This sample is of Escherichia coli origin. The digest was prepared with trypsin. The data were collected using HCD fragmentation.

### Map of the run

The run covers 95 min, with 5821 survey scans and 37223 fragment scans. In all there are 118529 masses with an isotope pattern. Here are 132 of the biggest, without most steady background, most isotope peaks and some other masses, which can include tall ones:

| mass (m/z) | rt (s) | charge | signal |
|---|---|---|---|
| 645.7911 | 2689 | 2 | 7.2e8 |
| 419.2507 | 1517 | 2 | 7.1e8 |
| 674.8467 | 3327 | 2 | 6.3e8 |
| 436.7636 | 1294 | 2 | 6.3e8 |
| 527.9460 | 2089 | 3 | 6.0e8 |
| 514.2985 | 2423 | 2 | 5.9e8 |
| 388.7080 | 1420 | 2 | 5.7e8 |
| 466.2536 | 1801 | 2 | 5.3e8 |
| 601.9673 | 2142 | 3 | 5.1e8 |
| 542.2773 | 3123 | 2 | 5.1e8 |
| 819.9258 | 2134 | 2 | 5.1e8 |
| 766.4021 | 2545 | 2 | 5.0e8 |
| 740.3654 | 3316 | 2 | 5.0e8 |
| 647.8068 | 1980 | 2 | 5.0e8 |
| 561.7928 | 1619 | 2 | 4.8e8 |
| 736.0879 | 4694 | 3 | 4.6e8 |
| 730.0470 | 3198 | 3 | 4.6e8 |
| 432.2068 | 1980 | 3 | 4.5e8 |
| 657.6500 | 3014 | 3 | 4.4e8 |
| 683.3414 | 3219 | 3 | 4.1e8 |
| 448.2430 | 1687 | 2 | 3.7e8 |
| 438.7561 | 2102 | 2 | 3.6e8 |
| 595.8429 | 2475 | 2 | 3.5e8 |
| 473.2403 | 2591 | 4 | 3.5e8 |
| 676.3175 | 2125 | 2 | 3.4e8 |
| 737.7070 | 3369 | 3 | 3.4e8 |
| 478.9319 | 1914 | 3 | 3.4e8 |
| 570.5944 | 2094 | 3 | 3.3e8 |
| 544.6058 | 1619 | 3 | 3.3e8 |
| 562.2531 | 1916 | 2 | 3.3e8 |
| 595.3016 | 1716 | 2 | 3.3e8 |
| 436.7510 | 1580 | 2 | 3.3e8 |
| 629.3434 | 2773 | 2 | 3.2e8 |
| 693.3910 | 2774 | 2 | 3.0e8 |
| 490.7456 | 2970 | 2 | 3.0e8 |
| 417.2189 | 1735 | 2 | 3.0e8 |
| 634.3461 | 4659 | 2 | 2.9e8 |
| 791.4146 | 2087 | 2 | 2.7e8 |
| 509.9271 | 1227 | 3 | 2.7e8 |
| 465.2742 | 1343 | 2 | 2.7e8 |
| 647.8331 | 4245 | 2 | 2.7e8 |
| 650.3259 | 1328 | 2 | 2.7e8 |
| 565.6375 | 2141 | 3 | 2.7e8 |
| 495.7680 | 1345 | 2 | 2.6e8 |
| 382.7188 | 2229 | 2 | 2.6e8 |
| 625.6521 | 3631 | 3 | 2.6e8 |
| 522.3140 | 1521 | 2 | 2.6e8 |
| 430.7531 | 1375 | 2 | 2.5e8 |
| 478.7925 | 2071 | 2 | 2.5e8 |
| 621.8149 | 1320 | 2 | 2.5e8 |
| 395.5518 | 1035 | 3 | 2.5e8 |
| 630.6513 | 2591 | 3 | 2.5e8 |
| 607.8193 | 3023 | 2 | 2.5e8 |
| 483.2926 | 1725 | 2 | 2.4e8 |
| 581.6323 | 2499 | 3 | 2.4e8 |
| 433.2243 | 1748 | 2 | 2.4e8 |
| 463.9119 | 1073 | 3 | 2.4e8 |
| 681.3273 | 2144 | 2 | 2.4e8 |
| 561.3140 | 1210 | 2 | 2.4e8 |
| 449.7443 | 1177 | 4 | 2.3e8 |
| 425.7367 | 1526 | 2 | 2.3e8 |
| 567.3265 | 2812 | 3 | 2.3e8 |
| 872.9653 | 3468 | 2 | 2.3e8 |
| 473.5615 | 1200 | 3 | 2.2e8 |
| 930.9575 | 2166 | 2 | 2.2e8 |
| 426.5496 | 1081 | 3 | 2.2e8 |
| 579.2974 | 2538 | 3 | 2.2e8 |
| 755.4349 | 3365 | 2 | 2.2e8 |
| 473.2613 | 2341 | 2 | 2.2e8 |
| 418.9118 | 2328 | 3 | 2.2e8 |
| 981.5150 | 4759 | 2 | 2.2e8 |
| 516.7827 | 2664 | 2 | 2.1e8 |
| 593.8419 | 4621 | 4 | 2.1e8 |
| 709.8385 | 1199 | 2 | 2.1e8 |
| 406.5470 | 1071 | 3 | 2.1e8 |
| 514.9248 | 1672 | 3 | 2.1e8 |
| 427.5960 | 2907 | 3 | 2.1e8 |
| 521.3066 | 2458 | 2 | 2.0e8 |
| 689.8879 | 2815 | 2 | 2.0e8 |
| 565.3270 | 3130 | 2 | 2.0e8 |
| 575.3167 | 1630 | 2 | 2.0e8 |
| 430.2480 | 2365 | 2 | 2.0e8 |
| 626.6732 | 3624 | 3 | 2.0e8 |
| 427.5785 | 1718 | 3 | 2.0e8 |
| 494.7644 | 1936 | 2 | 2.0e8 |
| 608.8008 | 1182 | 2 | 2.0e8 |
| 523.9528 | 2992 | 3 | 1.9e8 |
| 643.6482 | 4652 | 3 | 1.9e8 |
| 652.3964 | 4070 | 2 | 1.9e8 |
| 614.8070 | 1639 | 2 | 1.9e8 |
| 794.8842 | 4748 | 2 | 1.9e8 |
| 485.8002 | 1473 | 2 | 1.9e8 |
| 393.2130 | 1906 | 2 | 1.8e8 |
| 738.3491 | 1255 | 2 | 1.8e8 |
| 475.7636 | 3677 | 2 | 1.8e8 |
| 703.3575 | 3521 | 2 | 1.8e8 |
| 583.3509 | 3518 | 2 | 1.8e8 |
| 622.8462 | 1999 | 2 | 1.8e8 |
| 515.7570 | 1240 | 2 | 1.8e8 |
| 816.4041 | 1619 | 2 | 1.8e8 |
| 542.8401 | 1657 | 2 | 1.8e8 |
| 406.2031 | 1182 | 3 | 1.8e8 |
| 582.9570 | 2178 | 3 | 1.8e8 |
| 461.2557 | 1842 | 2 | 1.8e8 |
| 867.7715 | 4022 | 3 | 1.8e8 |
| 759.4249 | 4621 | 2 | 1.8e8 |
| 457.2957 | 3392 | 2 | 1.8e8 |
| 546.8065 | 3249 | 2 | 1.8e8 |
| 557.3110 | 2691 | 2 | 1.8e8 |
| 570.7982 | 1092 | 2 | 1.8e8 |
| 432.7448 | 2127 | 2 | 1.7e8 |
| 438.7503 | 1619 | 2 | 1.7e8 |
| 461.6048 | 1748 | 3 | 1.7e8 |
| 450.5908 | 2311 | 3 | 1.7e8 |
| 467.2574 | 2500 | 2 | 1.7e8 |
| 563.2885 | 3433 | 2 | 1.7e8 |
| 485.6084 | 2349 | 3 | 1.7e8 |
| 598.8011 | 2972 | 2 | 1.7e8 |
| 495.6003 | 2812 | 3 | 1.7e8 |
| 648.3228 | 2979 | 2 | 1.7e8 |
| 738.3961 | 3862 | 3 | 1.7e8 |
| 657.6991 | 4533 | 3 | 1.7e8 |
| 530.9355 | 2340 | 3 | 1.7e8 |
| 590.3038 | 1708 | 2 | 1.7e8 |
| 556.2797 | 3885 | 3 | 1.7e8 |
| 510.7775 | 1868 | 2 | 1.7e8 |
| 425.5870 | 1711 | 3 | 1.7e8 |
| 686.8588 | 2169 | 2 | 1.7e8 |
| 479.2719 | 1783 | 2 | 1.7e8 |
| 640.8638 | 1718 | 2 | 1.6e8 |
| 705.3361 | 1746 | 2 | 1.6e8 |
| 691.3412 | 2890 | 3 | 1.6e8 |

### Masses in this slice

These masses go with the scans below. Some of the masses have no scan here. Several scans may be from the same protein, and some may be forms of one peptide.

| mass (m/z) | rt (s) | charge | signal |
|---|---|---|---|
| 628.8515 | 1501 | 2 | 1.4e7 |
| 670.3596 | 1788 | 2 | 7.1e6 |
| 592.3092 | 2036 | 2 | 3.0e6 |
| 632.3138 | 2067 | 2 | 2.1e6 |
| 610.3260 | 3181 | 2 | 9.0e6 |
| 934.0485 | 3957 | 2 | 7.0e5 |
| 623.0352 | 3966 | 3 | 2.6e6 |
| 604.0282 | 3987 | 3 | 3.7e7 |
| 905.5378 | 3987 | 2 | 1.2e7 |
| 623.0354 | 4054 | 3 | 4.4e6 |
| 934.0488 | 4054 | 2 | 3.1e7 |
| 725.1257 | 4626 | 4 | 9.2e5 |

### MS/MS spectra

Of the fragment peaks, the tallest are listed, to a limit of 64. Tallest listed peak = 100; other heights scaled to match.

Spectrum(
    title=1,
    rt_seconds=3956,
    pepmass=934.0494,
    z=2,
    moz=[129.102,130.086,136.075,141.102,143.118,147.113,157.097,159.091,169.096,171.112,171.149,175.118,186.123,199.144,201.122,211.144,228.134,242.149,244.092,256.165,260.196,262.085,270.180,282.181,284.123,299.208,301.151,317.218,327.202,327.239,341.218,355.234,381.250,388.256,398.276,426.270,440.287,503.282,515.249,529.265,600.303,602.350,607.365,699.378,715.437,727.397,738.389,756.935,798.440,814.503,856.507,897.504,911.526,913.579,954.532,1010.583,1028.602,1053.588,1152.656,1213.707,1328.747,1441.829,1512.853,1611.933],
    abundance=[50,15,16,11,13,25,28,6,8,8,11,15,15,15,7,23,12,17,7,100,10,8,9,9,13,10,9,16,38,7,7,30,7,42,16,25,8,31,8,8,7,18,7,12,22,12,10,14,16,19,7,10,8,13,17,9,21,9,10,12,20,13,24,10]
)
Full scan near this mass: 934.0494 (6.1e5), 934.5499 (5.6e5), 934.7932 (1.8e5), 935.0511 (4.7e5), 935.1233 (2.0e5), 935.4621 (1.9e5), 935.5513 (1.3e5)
Ranking:
* GVVVAIDK[Carbamidomethyl]DVVLVDAGLK, probability 90%
Protein: Small ribosomal subunit protein bS1 (rpsA, P0AG69)
Explained peaks:
a2 129.102
y1-NH3 130.086
internal-VA-CO 143.118
y1 147.113
b2 157.097
internal-VA 171.112
internal-VV-CO 171.149
internal-VV 199.144
internal-AGL 242.149
internal-DAG 244.092
b3 256.165
y2 260.196
internal-VVA 270.180
y3-H2O 299.208
internal-DK[Carbamidomethyl] 301.151
y3 317.218
a4 327.239
b4 355.234
y4 388.256
a5 398.276
b5 426.270
y5 503.282
internal-DK[Carbamidomethyl]DV 515.249
internal-IDK[Carbamidomethyl]D 529.265
y6 602.350
y11++ 607.365
y7 715.437
y14++ 756.935
y8 814.503
y9 913.579
b9 954.532
y10-H2O 1010.583
y10 1028.602
b10 1053.588
b11 1152.656
y11 1213.707
y12 1328.747
y13 1441.829
y14 1512.853
y15 1611.933

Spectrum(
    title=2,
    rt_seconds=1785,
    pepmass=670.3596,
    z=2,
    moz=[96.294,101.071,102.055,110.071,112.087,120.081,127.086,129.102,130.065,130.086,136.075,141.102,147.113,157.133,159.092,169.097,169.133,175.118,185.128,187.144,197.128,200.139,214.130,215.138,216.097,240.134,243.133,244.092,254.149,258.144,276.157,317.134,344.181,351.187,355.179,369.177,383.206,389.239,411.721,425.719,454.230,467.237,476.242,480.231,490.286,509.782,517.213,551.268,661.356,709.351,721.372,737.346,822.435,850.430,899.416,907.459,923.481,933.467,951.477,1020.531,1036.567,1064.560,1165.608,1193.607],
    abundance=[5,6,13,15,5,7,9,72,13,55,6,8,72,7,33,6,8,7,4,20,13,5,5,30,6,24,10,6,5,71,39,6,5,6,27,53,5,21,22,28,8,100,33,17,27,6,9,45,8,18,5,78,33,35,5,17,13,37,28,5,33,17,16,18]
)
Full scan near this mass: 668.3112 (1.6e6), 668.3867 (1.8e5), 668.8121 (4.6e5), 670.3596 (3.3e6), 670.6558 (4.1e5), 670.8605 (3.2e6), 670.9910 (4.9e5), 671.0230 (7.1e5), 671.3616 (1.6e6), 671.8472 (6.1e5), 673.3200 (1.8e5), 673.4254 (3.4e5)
Ranking:
* [Carbamidomethyl]-RHEAWITLEK, probability 80%
* RH[Carbamidomethyl]EAWITLEK, probability 5%
Too few site-determining ions to place the modification firmly.
Protein: Small ribosomal subunit protein bS1 (rpsA, P0AG69)
Explained peaks under the best match:
imm E 102.055
imm H 110.071
imm R-NH3 112.087
y1-H2O 129.102
y1-NH3 130.086
y1 147.113
imm W 159.092
internal-IT-CO 187.144
internal-IT-H2O 197.128
b1 214.130
internal-IT 215.138
internal-LE 243.133
y2-H2O 258.144
y2 276.157
internal-TLE 344.181
b2 351.187
b5++ 369.177
y3 389.239
b6++ 425.719
b7-H2O++ 467.237
b7++ 476.242
b3 480.231
y4 490.286
b4 551.268
parent-H2O++ 661.356
a5 709.351
b5 737.346
a6 822.435
b6 850.430
a7 923.481
b7-H2O 933.467
b7 951.477
a8 1036.567
b8 1064.560
a9 1165.608
b9 1193.607

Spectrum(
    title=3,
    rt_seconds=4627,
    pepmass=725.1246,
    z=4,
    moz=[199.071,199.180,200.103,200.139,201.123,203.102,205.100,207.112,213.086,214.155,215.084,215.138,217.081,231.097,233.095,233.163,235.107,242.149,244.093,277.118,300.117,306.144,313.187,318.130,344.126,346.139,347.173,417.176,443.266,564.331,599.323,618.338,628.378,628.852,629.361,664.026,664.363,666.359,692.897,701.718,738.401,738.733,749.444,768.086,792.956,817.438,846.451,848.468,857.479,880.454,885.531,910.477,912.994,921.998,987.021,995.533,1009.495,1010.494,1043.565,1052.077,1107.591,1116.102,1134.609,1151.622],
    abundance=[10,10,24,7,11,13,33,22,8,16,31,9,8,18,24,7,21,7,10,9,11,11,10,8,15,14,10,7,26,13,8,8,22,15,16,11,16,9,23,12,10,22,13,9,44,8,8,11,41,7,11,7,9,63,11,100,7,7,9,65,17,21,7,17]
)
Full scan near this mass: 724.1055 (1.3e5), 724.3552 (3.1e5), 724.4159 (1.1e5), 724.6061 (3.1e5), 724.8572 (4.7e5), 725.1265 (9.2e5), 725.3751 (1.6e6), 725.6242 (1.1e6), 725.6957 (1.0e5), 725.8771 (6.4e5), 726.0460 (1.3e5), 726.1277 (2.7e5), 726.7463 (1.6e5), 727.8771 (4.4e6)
Ranking:
* MTESFAQLFEESLKEIETRPGSIVR, probability 99%
Protein: Small ribosomal subunit protein bS1 (rpsA, P0AG69)
Explained peaks:
internal-ES-H2O 199.071
internal-AQ 200.103
internal-SL 201.123
internal-TE-CO 203.102
a2 205.100
internal-SF-CO 207.112
internal-TE-H2O 213.086
internal-QL-CO 214.155
b2-H2O 215.084
internal-ES 217.081
internal-TE 231.097
b2 233.095
internal-SF 235.107
internal-QL 242.149
internal-FE 277.118
internal-TES-H2O 300.117
internal-SFA 306.144
internal-AQL 313.187
internal-TES 318.130
b3-H2O 344.126
internal-FAQ 347.173
y8++ 443.266
y10++ 564.331
y6 628.378
y11++ 628.852
y17+++ 664.026
y17+++ isotope 664.363
y12++ 692.897
y18+++ 701.718
y13++ 749.444
y20+++ 768.086
y14++ 792.956
y15-H2O++ 848.468
y15++ 857.479
y8 885.531
y16-H2O++ 912.994
y16++ 921.998
y17-NH3++ 987.021
y17++ 995.533
y18-NH3++ 1043.565
y18++ 1052.077
y19-NH3++ 1107.591
y19++ 1116.102
y20++ 1151.622

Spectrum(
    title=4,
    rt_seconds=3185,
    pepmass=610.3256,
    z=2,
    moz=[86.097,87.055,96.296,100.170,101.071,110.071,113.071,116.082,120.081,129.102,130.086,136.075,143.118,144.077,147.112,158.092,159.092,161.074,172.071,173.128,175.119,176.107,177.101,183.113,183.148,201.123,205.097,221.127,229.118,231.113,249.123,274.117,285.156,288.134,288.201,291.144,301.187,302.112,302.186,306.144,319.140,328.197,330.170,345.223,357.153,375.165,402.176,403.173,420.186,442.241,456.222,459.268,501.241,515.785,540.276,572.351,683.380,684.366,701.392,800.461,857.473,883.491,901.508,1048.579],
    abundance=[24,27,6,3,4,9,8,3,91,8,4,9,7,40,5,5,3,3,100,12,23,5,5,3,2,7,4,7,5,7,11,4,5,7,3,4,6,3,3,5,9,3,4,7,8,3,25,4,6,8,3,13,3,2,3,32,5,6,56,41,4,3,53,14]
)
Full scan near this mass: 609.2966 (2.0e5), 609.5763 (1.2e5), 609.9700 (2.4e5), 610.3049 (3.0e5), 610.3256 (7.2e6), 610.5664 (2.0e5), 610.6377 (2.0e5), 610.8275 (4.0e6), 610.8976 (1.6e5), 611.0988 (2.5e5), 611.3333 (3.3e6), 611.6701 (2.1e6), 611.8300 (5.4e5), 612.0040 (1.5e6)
Ranking:
* [Carbamidomethyl]-GGFTVELNGIR, probability 70%
Protein: Small ribosomal subunit protein bS1 (rpsA, P0AG69), if the peptide is right
Explained peaks:
imm L/I 86.097
a1 87.055
imm F 120.081
a2 144.077
y1-NH3 158.092
b2 172.071
internal-TV-CO 173.128
y1 175.119
internal-GF-CO 177.101
internal-TV-H2O 183.113
internal-TV 201.123
internal-GF 205.097
internal-FT-CO 221.127
internal-VE 229.118
internal-FT-H2O 231.113
internal-FT 249.123
internal-LNG 285.156
internal-GFT-H2O 288.134
y2 288.201
a3 291.144
internal-GFT 306.144
b3 319.140
y3-NH3 328.197
y3 345.223
b4-H2O 402.176
b4 420.186
y4-NH3 442.241
y4 459.268
b5-H2O 501.241
y9-H2O++ 515.785
y5 572.351
y6-H2O 683.380
y6-NH3 684.366
y6 701.392
y7 800.461
y8-H2O 883.491
y8 901.508
y9 1048.579

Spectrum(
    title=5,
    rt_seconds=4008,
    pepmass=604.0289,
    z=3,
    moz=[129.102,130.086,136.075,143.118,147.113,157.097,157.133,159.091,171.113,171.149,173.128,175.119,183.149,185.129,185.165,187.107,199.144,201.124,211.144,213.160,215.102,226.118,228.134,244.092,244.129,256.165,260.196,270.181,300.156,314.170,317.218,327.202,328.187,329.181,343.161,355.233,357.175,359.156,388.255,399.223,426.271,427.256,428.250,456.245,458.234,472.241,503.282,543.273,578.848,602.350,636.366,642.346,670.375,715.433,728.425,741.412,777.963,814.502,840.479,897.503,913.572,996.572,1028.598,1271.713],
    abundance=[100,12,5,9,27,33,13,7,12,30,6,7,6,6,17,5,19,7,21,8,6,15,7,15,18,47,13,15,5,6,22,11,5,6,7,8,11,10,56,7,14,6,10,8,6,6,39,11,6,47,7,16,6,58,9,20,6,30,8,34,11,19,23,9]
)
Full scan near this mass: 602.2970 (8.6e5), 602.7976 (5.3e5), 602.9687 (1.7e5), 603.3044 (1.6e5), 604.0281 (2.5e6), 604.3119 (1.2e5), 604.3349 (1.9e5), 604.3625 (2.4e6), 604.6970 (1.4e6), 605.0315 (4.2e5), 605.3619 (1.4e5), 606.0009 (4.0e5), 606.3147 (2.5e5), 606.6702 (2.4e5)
Relative to scan 1, the neutral mass is about 57.02 Da lighter. The peaks in common include that scan's y3, y4, y5, y6, y7, y8, y9 and y10. Shifted by that mass, divided by the ion's charge: that scan's b9 to 897.503, b10 to 996.572, y11++ to 578.848, y12 to 1271.713, y14++ to 728.425.
Ranking:
* GVVVAIDKDVVLVDAGLK, probability 99%
Protein: Small ribosomal subunit protein bS1 (rpsA, P0AG69)
Explained peaks:
a2 129.102
y1-NH3 130.086
internal-VA-CO 143.118
y1 147.113
b2 157.097
internal-AI-CO 157.133
internal-VA 171.113
internal-VV-CO 171.149
internal-AI 185.129
internal-VL-CO 185.165
internal-DV-CO 187.107
internal-VV 199.144
internal-VL 213.160
internal-DV 215.102
internal-DAG 244.092
internal-DK 244.129
b3 256.165
y2 260.196
internal-VVA 270.181
internal-AID 300.156
internal-DVV 314.170
y3 317.218
internal-LVD 328.187
internal-VDAG 343.161
b4 355.233
internal-DAGL 357.175
internal-DKD 359.156
y4 388.255
internal-VAID 399.223
b5 426.271
internal-DVVL 427.256
internal-AIDK 428.250
internal-IDKD 472.241
y5 503.282
y11++ 578.848
y6 602.350
y12++ 636.366
y7 715.433
y14++ 728.425
y15++ 777.963
y8 814.502
b9 897.503
y9 913.572
b10 996.572
y10 1028.598
y12 1271.713

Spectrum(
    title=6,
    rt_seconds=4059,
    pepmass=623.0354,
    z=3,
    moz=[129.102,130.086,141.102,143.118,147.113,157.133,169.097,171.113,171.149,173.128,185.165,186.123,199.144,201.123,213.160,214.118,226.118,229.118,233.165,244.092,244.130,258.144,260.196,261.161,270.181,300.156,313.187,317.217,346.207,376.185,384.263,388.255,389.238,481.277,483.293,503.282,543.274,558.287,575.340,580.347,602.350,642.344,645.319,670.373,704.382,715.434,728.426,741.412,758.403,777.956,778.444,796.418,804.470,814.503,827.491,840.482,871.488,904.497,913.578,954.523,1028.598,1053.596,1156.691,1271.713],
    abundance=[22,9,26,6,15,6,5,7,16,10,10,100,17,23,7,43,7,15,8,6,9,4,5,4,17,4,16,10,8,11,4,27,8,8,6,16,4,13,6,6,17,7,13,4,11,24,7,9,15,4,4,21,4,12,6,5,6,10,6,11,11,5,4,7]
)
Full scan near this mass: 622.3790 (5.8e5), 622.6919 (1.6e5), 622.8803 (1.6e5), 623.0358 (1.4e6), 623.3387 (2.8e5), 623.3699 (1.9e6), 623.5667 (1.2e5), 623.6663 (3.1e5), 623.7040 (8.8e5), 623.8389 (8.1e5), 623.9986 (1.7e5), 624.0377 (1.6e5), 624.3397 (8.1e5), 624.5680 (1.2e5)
Same neutral mass as scan 1, in a different charge state, but 2 min later. A modification may sit on another residue here, which would move the fragments between the two sites. Shared peaks include scan 1's y3, y4, y5, y6, y7, y8, y9 and y10.
Ranking:
* [Carbamidomethyl]-GVVVAIDKDVVLVDAGLK, probability 70%
Protein: Small ribosomal subunit protein bS1 (rpsA, P0AG69), if the peptide is right
Explained peaks:
y1-H2O 129.102
y1-NH3 130.086
internal-VA-CO 143.118
y1 147.113
internal-VA 171.113
internal-VV-CO 171.149
internal-VL-CO 185.165
a2 186.123
internal-VV 199.144
internal-ID-CO 201.123
internal-VL 213.160
b2 214.118
internal-ID 229.118
internal-DAG 244.092
internal-DK 244.130
y2 260.196
internal-VVA 270.181
internal-AID 300.156
b3 313.187
y3 317.217
y4 388.255
b5 483.293
y5 503.282
y6 602.350
y7 715.434
y14++ 728.426
y15++ 777.956
y8 814.503
y16++ 827.491
y9 913.578
b9 954.523
y10 1028.598
b10 1053.596
y11 1156.691
y12 1271.713

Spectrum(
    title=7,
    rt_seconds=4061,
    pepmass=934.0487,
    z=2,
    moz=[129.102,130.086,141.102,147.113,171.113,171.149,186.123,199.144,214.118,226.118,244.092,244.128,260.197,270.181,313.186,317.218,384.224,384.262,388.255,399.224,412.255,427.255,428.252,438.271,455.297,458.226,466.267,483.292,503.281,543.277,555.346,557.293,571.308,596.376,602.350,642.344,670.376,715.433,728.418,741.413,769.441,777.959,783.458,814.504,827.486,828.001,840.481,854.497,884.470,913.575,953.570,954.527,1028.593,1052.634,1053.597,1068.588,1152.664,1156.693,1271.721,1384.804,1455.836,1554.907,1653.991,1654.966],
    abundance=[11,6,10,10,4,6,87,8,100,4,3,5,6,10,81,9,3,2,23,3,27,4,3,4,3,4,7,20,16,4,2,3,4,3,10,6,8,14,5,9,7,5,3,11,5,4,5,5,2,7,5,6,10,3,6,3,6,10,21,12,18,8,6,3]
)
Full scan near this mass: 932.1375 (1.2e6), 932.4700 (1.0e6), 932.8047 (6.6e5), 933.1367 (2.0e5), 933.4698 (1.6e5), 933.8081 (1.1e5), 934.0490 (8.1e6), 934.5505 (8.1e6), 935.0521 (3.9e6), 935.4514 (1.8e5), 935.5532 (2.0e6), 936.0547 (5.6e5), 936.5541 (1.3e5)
Same precursor as scan 1, but 2 min later. A modification may sit on another residue here, which would move the fragments between the two sites. Shared peaks include scan 1's y3, y4, y5, y6, y7, y8, y9 and y10.
Ranking:
* [Carbamidomethyl]-GVVVAIDKDVVLVDAGLK, probability 70%
Protein: Small ribosomal subunit protein bS1 (rpsA, P0AG69), if the peptide is right
Explained peaks:
y1-H2O 129.102
y1-NH3 130.086
y1 147.113
internal-VA 171.113
internal-VV-CO 171.149
a2 186.123
internal-VV 199.144
b2 214.118
internal-DAG 244.092
internal-DK 244.128
y2 260.197
internal-VVA 270.181
b3 313.186
y3 317.218
a4 384.262
y4 388.255
internal-VAID 399.224
b4 412.255
internal-DVVL 427.255
internal-AIDK 428.252
a5 455.297
internal-DKDV 458.226
b5 483.292
y5 503.281
b6 596.376
y6 602.350
y7 715.433
y14++ 728.418
y15-NH3++ 769.441
y15++ 777.959
y8 814.504
y16++ 827.486
y9 913.575
b9 954.527
y10 1028.593
b10 1053.597
b11 1152.664
y11 1156.693
y12 1271.721
y13 1384.804
y14 1455.836
y15 1554.907
y16 1653.991

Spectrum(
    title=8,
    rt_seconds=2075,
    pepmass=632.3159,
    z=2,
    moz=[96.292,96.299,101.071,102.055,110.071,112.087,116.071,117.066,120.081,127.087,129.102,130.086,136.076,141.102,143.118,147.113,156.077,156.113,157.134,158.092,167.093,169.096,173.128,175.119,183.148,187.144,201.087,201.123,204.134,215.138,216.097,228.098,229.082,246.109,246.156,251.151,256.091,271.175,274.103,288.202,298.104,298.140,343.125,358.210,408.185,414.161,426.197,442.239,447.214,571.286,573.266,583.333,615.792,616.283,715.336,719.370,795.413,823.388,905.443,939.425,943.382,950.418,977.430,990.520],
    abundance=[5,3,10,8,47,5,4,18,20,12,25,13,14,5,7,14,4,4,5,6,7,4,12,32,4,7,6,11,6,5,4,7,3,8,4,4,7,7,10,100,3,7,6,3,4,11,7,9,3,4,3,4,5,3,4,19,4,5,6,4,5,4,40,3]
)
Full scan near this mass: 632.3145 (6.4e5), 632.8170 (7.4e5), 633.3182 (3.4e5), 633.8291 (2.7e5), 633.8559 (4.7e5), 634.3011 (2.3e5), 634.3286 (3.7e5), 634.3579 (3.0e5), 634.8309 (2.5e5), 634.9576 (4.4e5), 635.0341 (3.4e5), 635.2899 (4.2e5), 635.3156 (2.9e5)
Ranking:
* [Carbamidomethyl]-SESAIPAEQFK, probability 40%
Protein: Small ribosomal subunit protein bS1 (rpsA, P0AG69), if the peptide is right
Explained peaks:
imm Q 101.071
imm E 102.055
a1 117.066
imm F 120.081
y1-H2O 129.102
y1-NH3 130.086
y1 147.113
a2 246.109
b2-H2O 256.091
b2 274.103
b3-H2O 343.125
b4-H2O 414.161
y6 719.370
y9 990.520

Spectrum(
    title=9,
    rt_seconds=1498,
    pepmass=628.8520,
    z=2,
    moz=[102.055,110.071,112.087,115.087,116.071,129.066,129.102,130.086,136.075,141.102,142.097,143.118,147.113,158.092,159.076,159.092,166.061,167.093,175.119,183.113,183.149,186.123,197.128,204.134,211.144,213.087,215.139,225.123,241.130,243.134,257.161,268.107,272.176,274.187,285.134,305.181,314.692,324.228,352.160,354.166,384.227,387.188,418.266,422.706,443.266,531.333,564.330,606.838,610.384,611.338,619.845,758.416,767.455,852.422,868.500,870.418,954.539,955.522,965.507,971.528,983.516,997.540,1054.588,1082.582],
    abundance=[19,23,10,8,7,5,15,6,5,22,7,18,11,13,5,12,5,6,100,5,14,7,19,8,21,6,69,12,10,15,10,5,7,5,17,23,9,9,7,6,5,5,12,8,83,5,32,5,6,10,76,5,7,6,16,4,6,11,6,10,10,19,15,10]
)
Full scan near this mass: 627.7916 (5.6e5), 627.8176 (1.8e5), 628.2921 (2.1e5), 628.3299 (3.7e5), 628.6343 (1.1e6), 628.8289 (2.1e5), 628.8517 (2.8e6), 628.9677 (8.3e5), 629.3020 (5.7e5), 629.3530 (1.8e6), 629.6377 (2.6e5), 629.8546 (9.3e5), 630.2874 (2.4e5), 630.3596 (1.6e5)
Ranking:
* EIETRPGSIVR, probability 99%
Protein: Small ribosomal subunit protein bS1 (rpsA, P0AG69)
Explained peaks:
a1 102.055
imm R-NH3 112.087
y1-NH3 158.092
y1 175.119
a2 215.139
b2-H2O 225.123
b2 243.134
y2-NH3 257.161
y2 274.187
y6++ 314.692
b3-H2O 354.166
y7-NH3++ 384.227
y8++ 443.266
y10++ 564.330
parent-H2O++ 619.845
y7-NH3 767.455
b8-H2O 852.422
y8-NH3 868.500
a9 955.522
b9-H2O 965.507
b9 983.516
y9-NH3 997.540
a10 1054.588
b10 1082.582

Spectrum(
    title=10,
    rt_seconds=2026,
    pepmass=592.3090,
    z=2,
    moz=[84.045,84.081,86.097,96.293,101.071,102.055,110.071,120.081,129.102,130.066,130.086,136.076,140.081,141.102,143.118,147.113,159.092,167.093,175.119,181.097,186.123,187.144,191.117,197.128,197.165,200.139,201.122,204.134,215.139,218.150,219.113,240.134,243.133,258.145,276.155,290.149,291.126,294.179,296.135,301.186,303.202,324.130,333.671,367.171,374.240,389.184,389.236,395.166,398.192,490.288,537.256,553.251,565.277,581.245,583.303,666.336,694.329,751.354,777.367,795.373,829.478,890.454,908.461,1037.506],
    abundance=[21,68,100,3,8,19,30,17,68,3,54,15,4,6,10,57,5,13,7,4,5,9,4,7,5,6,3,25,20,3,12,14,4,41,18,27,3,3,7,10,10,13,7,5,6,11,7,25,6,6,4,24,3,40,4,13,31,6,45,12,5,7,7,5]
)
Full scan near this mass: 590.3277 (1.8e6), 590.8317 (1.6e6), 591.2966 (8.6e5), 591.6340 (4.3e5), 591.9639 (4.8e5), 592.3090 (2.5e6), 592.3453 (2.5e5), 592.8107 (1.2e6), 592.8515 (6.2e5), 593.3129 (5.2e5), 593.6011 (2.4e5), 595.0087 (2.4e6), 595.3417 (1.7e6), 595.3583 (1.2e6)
Ranking:
* [Carbamidomethyl]-HEAWITLEK, probability 50%
* H[Carbamidomethyl]EAWITLEK, probability 15%
* HE[Carbamidomethyl]AWITLEK, probability 10%
Too few site-determining ions to place the modification firmly.
Protein: Small ribosomal subunit protein bS1 (rpsA, P0AG69), if the peptide is right
Explained peaks under the best match:
imm E-H2O 84.045
imm K-NH3 84.081
imm L/I 86.097
imm E 102.055
imm H 110.071
y1-H2O 129.102
y1-NH3 130.086
y1 147.113
imm W 159.092
a1 167.093
internal-IT-CO 187.144
internal-IT-H2O 197.128
internal-IT 215.139
internal-LE 243.133
y2-H2O 258.145
y2 276.155
b4++ 291.126
a2 296.135
b2 324.130
a3 367.171
b6-H2O++ 389.184
y3 389.236
b3 395.166
b6++ 398.192
y4 490.288
a4 553.251
b4 581.245
parent-H2O++ 583.303
a5 666.336
b5 694.329
b6-H2O 777.367
b6 795.373
b7-H2O 890.454
b7 908.461
b8 1037.506

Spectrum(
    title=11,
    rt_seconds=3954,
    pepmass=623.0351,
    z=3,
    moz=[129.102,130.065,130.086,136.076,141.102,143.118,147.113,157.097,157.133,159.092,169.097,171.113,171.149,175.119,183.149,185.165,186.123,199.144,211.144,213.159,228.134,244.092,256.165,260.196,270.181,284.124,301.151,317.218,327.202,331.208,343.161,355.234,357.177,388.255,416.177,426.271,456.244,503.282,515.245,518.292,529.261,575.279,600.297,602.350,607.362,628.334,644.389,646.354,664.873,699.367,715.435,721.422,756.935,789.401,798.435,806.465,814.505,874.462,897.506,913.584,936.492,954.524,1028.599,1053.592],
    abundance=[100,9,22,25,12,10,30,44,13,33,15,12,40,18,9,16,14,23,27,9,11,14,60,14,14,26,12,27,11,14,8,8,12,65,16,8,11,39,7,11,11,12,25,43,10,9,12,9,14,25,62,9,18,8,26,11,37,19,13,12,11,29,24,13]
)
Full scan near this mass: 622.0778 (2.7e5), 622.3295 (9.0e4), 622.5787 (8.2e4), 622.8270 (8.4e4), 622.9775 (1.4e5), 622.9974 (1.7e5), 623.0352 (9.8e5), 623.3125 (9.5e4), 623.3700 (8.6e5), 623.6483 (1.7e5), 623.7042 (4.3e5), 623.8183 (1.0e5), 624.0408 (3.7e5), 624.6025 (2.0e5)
Same neutral mass as scan 1, at another charge and at about the same time. Recurring here: that scan's y4, y5, y6, y7, y8, y10, y11++ and y14++.
Ranking:
* GVVVAIDK[Carbamidomethyl]DVVLVDAGLK, probability 85%
Protein: Small ribosomal subunit protein bS1 (rpsA, P0AG69)
Explained peaks:
a2 129.102
y1-NH3 130.086
internal-VA-CO 143.118
y1 147.113
b2 157.097
internal-VA 171.113
internal-VV-CO 171.149
internal-VL-CO 185.165
internal-VV 199.144
internal-VL 213.159
internal-DAG 244.092
b3 256.165
y2 260.196
internal-VVA 270.181
internal-DK[Carbamidomethyl] 301.151
y3 317.218
internal-VDAG 343.161
b4 355.234
internal-DAGL 357.177
y4 388.255
internal-DK[Carbamidomethyl]D 416.177
b5 426.271
y5 503.282
internal-DK[Carbamidomethyl]DV 515.245
b10-H2O++ 518.292
internal-IDK[Carbamidomethyl]D 529.261
y6 602.350
y11++ 607.362
y12++ 664.873
y7 715.435
y13++ 721.422
y14++ 756.935
y15++ 806.465
y8 814.505
b9 954.524
y10 1028.599
b10 1053.592

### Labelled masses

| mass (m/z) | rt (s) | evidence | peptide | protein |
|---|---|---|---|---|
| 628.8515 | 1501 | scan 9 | EIETRPGSIVR | rpsA |
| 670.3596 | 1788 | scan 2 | [Carbamidomethyl]-RHEAWITLEK (site uncertain) | rpsA |
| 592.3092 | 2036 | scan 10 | [Carbamidomethyl]-HEAWITLEK (only a guess) | rpsA, if the peptide is right |
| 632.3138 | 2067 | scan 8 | [Carbamidomethyl]-SESAIPAEQFK (only a guess) | rpsA, if the peptide is right |
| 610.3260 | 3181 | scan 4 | [Carbamidomethyl]-GGFTVELNGIR (uncertain) | rpsA, if the peptide is right |
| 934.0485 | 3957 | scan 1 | GVVVAIDK[Carbamidomethyl]DVVLVDAGLK | rpsA |
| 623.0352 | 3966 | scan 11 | GVVVAIDK[Carbamidomethyl]DVVLVDAGLK | rpsA |
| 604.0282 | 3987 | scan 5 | GVVVAIDKDVVLVDAGLK | rpsA |
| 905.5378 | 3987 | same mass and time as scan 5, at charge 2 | GVVVAIDKDVVLVDAGLK | rpsA |
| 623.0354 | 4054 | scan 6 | [Carbamidomethyl]-GVVVAIDKDVVLVDAGLK (uncertain) | rpsA, if the peptide is right |
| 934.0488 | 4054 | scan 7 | [Carbamidomethyl]-GVVVAIDKDVVLVDAGLK (uncertain) | rpsA, if the peptide is right |
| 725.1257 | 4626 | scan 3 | MTESFAQLFEESLKEIETRPGSIVR | rpsA |

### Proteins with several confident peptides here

- Scans 1, 2, 3, 5, 9 and 11: 4 peptides of Small ribosomal subunit protein bS1 (rpsA, P0AG69). These scans cover residues 1-43 and 91-100 of its 557 residues. Scans 4, 6, 7, 8 and 10 may belong here too.